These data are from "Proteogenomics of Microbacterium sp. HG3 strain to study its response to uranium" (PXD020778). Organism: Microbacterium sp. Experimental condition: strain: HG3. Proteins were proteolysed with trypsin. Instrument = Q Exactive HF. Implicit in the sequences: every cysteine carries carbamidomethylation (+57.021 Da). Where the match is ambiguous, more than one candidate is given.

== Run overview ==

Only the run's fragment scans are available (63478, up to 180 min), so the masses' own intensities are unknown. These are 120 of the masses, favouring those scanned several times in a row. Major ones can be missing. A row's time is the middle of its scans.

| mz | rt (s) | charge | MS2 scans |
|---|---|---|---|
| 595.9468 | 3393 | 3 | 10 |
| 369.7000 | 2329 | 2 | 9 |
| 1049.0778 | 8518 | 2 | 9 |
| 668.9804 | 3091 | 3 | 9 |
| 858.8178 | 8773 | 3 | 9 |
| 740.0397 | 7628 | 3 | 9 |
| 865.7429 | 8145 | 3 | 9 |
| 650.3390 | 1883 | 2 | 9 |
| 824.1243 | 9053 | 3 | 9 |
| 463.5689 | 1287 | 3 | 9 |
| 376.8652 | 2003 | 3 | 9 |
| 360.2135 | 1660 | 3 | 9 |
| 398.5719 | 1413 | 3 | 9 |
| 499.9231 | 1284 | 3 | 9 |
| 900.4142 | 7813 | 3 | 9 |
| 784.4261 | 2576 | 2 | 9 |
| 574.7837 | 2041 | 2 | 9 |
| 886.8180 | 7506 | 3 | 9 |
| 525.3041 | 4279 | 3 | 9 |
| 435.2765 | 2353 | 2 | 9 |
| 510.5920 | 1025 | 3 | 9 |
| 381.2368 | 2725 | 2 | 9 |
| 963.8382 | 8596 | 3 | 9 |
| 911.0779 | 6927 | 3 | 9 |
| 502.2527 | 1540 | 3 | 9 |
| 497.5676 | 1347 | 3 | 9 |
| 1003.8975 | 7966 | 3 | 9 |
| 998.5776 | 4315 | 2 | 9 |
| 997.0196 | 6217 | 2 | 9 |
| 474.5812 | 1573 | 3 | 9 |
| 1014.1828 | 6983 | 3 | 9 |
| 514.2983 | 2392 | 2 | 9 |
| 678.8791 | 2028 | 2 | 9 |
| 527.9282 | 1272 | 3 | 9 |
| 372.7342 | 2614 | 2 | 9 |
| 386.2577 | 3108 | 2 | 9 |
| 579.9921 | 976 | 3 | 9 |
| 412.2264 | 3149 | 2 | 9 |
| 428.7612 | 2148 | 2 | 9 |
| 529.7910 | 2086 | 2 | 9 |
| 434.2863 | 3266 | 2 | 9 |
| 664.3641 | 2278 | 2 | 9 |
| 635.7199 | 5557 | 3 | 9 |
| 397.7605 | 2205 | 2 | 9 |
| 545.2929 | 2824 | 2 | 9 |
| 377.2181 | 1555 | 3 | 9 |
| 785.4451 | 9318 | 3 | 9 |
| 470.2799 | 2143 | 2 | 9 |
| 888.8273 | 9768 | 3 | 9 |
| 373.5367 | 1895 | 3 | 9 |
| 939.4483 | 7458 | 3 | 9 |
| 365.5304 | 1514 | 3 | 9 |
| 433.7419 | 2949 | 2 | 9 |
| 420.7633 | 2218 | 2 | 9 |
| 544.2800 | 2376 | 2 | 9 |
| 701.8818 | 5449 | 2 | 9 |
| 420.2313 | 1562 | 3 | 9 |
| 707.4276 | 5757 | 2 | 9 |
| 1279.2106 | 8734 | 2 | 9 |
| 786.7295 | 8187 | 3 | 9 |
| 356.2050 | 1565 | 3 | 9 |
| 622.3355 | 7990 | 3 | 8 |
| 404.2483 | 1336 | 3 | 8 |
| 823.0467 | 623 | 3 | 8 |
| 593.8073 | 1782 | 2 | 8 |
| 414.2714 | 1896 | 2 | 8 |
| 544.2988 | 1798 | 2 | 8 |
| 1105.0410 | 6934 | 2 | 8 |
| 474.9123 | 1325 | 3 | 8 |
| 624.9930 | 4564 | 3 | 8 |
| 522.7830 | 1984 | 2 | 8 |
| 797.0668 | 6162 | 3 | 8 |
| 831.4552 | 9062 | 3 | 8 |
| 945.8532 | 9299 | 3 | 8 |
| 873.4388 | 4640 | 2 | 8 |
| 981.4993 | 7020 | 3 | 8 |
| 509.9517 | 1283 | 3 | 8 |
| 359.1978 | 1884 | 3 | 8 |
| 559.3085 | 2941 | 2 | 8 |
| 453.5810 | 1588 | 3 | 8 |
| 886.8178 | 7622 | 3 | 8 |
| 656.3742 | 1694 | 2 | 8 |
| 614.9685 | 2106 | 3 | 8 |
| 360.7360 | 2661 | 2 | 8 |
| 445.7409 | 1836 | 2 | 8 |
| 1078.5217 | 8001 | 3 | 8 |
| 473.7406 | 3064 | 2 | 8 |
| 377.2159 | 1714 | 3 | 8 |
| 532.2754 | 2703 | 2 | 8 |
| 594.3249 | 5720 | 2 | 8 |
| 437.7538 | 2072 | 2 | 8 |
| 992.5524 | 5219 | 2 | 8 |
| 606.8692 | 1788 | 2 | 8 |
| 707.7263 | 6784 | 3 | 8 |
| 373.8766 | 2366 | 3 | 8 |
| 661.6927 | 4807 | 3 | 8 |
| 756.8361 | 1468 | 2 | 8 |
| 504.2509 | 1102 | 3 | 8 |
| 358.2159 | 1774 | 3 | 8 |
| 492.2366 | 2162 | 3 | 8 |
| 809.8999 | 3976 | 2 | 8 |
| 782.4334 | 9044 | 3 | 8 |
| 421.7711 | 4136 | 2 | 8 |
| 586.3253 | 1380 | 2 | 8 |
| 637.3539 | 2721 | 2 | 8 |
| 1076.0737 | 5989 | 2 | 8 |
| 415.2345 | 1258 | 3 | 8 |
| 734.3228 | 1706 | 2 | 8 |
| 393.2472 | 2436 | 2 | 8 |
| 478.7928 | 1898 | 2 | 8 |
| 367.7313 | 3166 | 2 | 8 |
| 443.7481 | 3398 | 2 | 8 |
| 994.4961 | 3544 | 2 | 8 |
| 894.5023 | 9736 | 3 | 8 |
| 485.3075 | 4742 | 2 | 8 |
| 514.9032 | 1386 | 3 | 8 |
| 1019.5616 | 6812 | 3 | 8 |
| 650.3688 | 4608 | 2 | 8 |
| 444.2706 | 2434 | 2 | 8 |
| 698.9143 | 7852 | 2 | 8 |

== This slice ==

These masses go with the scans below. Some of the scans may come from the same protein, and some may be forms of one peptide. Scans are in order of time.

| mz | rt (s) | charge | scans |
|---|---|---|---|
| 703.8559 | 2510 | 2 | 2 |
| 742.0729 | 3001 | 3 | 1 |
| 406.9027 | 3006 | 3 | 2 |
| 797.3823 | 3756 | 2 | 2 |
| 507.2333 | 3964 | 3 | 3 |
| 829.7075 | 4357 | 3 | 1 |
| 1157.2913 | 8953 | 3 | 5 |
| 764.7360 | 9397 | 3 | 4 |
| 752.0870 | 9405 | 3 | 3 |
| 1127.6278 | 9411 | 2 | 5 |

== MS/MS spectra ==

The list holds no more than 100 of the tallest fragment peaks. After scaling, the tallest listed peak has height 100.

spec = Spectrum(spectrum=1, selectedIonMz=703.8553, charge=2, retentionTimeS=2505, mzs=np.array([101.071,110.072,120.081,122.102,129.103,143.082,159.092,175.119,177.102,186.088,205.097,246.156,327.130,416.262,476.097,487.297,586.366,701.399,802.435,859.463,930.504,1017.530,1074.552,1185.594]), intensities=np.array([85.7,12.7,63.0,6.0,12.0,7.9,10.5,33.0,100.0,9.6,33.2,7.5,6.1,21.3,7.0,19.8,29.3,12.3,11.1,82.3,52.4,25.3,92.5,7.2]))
Matched peaks:
175.12 → y1 +R
246.16 → y2 +A
416.26 → y4 +GI
487.30 → y5 +A
586.37 → y6 +V
701.40 → y7 +D
802.44 → y8 +T
859.46 → y9 +G
930.50 → y10 +A
1017.53 → y11 +S
1074.55 → y12 +G
205.10 → b2 +GF
1185.59 → y13-NH3
177.10 → a2
186.09 → QG internal
101.07 → Q immonium
120.08 → F immonium
Proposed sequence: GFQGSAGTDVAGIAR
Confidence: 0.99

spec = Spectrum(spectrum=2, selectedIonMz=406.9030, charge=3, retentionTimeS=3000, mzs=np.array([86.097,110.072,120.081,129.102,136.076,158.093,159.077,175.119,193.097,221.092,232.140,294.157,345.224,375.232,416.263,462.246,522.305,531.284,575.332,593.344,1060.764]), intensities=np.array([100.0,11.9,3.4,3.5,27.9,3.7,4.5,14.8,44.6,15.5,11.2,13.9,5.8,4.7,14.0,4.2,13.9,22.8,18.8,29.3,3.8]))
Matched peaks:
175.12 → y1 +R
232.14 → y2 +G
345.22 → y3 +L
416.26 → y4 +A
531.28 → y5 +D
294.16 → b3 +GVH
462.25 → b5 +PA
575.33 → b6 +L
158.09 → y1-NH3
129.10 → a2
86.10 → L/I immonium
110.07 → H immonium
Proposed sequence: GVHPALIDALGR
Confidence: 0.99
Source protein: Uncharacterized protein (PWF71_00420, A0AAJ5VBJ3, Microbacterium maritypicum)

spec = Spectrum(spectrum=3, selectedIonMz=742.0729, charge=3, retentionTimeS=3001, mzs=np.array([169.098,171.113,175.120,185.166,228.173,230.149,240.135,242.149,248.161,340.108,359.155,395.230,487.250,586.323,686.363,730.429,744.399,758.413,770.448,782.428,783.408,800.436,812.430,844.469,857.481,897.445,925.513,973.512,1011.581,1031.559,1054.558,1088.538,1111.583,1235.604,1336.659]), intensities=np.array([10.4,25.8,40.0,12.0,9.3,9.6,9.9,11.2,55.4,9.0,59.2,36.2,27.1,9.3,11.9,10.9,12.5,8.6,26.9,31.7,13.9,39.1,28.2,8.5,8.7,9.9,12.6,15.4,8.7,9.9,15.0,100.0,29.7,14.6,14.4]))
Matched peaks:
175.12 → y1 +R
800.44 → y7
812.43 → b7
925.51 → b8 +L
1054.56 → b9 +E
1111.58 → b10 +G
686.36 → y6-NH3
782.43 → y7-H2O
783.41 → y7-NH3
Proposed sequence: LLRQDADLEGVTLPASDRVR
Confidence: 0.90
Probably co-isolated: IVRDVFNEDFTK [z=2] - y2 248.16, y3 395.23, b6 730.43, b7 844.47, b8 973.51, b9 1088.54, b10 1235.60, b11 1336.66

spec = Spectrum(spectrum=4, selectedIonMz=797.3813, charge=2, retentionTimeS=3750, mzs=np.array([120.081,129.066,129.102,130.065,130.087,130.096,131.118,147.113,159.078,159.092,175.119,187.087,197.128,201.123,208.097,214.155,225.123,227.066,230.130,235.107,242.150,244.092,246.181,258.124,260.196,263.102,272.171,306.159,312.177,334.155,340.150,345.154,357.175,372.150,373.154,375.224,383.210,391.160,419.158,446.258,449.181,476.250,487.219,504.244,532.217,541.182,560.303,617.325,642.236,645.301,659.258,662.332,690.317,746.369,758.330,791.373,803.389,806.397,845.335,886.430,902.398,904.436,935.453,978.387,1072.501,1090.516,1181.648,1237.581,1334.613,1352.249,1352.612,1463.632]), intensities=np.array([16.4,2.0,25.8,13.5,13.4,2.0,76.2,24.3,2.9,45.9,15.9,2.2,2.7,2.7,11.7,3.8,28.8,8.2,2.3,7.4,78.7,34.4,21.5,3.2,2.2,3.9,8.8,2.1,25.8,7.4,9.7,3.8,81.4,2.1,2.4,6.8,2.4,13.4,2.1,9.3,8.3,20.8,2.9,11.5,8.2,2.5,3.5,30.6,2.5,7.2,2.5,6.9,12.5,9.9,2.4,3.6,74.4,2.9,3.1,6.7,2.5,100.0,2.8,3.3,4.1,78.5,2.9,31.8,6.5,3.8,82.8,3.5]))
Matched peaks:
147.11 → y1 +K
246.18 → y2 +V
375.22 → y3 +E
446.26 → y4 +A
560.30 → y5 +N
617.33 → y6 +G
746.37 → y7 +E
803.39 → y8 +G
904.44 → y9 +T
1090.52 → y10 +W
1237.58 → y11 +F
1352.61 → y12 +D
242.15 → b2 +LQ
357.18 → b3 +D
504.24 → b4 +F
791.37 → b6 +WT
129.10 → y1-H2O
130.09 → y1-NH3
886.43 → y9-H2O
1072.50 → y10-H2O
1463.63 → y13-NH3
225.12 → b2-NH3
340.15 → b3-NH3
487.22 → b4-NH3
214.16 → a2
476.25 → a4
159.08 → TG internal
235.11 → DF-CO internal
244.09 → QD internal
263.10 → DF internal
306.16 → FW-CO internal
334.16 → FW internal
345.15 → WTG internal
372.15 → EGNA internal
391.16 → QDF internal
449.18 → DFW internal
120.08 → F immonium
159.09 → W immonium
Proposed sequence: LQDFWTGEGNAEVK
Confidence: 0.99

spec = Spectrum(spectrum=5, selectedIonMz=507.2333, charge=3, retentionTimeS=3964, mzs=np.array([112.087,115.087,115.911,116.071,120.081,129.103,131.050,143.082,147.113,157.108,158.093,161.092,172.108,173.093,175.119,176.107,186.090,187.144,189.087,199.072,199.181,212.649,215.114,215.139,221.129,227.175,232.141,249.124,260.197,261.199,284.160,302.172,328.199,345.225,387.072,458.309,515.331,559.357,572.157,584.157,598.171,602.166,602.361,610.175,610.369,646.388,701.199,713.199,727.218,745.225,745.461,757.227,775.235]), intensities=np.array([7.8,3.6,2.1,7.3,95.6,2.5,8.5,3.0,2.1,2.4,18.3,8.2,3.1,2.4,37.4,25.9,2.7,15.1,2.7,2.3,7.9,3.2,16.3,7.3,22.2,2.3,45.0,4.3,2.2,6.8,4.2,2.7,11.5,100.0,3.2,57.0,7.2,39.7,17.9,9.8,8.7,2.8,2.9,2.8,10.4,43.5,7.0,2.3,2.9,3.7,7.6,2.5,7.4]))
Matched peaks: no ion series assigned
Proposed sequence: unassigned

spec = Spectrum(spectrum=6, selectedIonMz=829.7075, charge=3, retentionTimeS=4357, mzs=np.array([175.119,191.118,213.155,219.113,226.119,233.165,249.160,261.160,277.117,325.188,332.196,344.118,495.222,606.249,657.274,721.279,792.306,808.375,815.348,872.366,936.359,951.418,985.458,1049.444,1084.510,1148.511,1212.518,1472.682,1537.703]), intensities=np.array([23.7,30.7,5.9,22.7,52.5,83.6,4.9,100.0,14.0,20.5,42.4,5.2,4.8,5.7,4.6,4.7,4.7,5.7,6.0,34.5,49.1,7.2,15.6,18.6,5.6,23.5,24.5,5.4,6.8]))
Matched peaks:
175.12 → y1 +R
606.25 → y4 +M(+15.99)M(+15.99)H
721.28 → y5 +D
792.31 → y6 +A
936.36 → y8 +GS
1049.44 → y9 +I
1212.52 → y10 +Y
261.16 → b2 +IF
332.20 → b3 +A
951.42 → b9
657.27 → y5-CH4SO
815.35 → y7-CH4SO
872.37 → y8-CH4SO
1148.51 → y10-CH4SO
233.17 → a2
808.38 → precursor-CH4SO(3+)
191.12 → FA-CO internal
219.11 → FA internal
226.12 → PQ internal
277.12 → FE internal
325.19 → PQV internal
344.12 → NGGD internal
495.22 → FAFE internal
Proposed sequence: IFAFENGGDPQVYIGSADM(+15.99)M(+15.99)HR
Confidence: 0.90

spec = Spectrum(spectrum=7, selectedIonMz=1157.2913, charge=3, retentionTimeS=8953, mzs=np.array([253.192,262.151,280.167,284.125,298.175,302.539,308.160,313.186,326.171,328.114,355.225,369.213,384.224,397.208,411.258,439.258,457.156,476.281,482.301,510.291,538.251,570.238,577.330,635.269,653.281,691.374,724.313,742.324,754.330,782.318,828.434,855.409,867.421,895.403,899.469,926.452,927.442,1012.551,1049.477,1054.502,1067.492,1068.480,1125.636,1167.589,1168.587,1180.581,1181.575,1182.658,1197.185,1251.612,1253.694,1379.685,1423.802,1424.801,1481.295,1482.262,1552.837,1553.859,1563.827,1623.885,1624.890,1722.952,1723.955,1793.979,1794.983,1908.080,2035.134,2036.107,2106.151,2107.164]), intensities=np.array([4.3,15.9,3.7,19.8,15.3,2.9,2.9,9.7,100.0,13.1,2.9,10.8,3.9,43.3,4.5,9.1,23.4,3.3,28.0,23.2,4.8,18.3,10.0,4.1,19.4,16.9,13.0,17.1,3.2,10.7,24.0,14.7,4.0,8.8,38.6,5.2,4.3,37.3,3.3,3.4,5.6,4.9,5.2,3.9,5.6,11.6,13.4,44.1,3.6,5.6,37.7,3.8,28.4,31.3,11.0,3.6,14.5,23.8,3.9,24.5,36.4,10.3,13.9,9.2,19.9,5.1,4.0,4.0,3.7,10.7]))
Matched peaks:
262.15 → y2 +SR
476.28 → y4 +TI
577.33 → y5 +T
691.37 → y6 +N
828.43 → y7 +H
899.47 → y8 +A
1012.55 → y9 +I
1125.64 → y10 +I
1182.66 → y11 +G
1253.69 → y12 +A
1423.80 → y14 +GL
1552.84 → y15 +E
1623.89 → y16 +A
1722.95 → y17 +V
1793.98 → y18 +A
2035.13 → y20 +QL
2106.15 → y21 +A
397.21 → b4
510.29 → b5 +L
1180.58 → b11
1251.61 → b12 +A
280.17 → y5-H2O(2+)
369.21 → a4
482.30 → a5
284.13 → APD internal
313.19 → IAQ internal
326.17 → PDL internal
328.11 → PDD internal
384.22 → AIAQ internal
457.16 → PDDE internal
538.25 → PDLPD internal
570.24 → PDDEI internal
653.28 → PDLPDD internal
1181.58 → b11+i
1424.80 → y14+i
1624.89 → y16+i
1723.96 → y17+i
Proposed sequence: IAPDLPDDEITAIAQLAVAEGLAGIIAHNTTISR
Confidence: 0.95
Other candidates: IAPDLPDDETIAIAQLAVAEGLAGIIAHNTTISR (0.05)

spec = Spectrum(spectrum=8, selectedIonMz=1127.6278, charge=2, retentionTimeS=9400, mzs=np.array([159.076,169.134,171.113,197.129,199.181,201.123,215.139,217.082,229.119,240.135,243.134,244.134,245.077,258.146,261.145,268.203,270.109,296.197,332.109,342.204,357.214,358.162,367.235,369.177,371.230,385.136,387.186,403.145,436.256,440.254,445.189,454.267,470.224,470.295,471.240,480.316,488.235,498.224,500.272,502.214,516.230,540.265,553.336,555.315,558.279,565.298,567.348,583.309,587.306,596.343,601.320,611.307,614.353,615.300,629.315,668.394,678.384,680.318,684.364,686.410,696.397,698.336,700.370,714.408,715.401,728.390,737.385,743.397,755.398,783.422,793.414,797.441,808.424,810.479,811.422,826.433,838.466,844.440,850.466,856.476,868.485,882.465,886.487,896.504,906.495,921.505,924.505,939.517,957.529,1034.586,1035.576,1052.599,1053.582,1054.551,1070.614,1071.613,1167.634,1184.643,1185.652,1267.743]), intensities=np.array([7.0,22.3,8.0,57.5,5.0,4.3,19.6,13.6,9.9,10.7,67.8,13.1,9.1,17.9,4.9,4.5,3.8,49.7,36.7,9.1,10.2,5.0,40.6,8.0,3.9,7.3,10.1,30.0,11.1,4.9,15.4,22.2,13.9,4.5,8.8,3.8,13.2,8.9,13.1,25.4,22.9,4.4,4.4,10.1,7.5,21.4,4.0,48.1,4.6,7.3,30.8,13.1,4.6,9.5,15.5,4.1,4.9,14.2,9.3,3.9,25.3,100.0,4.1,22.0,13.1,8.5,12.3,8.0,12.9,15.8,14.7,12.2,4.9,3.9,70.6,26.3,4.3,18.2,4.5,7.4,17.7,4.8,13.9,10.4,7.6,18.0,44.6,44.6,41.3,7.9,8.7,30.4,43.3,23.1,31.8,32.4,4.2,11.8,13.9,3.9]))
Matched peaks:
261.15 → y2 +EI
1184.64 → y11
201.12 → b2 +LS
258.15 → b3 +G
371.23 → b4 +L
500.27 → b5 +E
601.32 → b6 +T
714.41 → b7 +I
886.49 → b9 +TA
957.53 → b10 +A
1070.61 → b11 +I
243.13 → y2-H2O
240.14 → b3-H2O
583.31 → b6-H2O
696.40 → b7-H2O
797.44 → b8-H2O
868.49 → b9-H2O
939.52 → b10-H2O
1052.60 → b11-H2O
686.41 → a7
296.20 → PVV internal
332.11 → SED internal
342.20 → DLI internal
357.21 → ITAA internal
358.16 → EDL internal
367.24 → PVVA internal
387.19 → SGLE internal
403.15 → ASED internal
454.27 → PVVAS internal
1071.61 → b11+i
1185.65 → y11+i
Proposed sequence: LSGLETITAAIPVVASEDLIEI
Confidence: 0.90

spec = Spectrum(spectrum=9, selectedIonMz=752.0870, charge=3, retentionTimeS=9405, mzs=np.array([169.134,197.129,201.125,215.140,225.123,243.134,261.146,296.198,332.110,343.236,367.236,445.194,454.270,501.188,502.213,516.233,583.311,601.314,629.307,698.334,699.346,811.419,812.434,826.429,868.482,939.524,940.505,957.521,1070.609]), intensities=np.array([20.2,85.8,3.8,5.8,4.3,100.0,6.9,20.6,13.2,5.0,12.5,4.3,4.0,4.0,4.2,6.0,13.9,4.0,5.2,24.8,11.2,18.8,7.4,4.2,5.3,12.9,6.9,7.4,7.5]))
Same neutral mass as scan 8, in a different charge state and at about the same time. Shared peaks include that scan's b2, b6, b10, b11 and y2.
Matched peaks:
261.15 → y2 +EI
201.13 → b2 +LS
601.31 → b6
957.52 → b10
1070.61 → b11 +I
243.13 → y2-H2O
583.31 → b6-H2O
868.48 → b9-H2O
939.52 → b10-H2O
296.20 → PVV internal
332.11 → SED internal
367.24 → PVVA internal
445.19 → SEDL internal
454.27 → PVVAS internal
Proposed sequence: LSGLETITAAIPVVASEDLIEI
Confidence: 0.60

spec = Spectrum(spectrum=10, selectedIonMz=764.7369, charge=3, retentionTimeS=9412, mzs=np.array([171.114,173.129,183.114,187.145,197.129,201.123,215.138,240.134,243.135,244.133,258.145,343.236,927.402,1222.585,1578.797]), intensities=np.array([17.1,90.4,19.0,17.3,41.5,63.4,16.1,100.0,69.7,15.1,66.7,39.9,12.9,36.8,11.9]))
Matched peaks:
927.40 → y8
1222.59 → y11 +PVV
1578.80 → y15
201.12 → b2 +LS
258.15 → b3 +G
243.14 → y2-H2O
183.11 → b2-H2O
240.13 → b3-H2O
173.13 → a2
171.11 → GL internal
187.15 → TI-CO internal
197.13 → PV internal
215.14 → TI internal
Proposed sequence: LSGLETITAAIPVVASEDLIEI plus a potassium ion in place of a proton (+37.956 Da), site not determined
Confidence: 0.40

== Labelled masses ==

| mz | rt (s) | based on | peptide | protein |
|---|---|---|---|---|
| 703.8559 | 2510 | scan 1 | GFQGSAGTDVAGIAR | - |
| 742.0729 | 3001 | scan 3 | LLRQDADLEGVTLPASDRVR | - |
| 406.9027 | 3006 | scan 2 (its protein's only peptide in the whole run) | GVHPALIDALGR | Uncharacterized protein (A0AAJ5VBJ3) (rests on one peptide) |
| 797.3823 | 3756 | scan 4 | LQDFWTGEGNAEVK | - |
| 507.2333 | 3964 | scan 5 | unlabelled | - |
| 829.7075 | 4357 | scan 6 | IFAFENGGDPQVYIGSADM(+15.99)M(+15.99)HR | - |
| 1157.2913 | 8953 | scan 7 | IAPDLPDDEITAIAQLAVAEGLAGIIAHNTTISR | - |
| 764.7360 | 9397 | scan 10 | LSGLETITAAIPVVASEDLIEI + a potassium ion in place of a proton (+37.956 Da) (site open) (only a guess) | - |
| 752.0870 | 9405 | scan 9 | LSGLETITAAIPVVASEDLIEI (uncertain) | - |
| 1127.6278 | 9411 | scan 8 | LSGLETITAAIPVVASEDLIEI | - |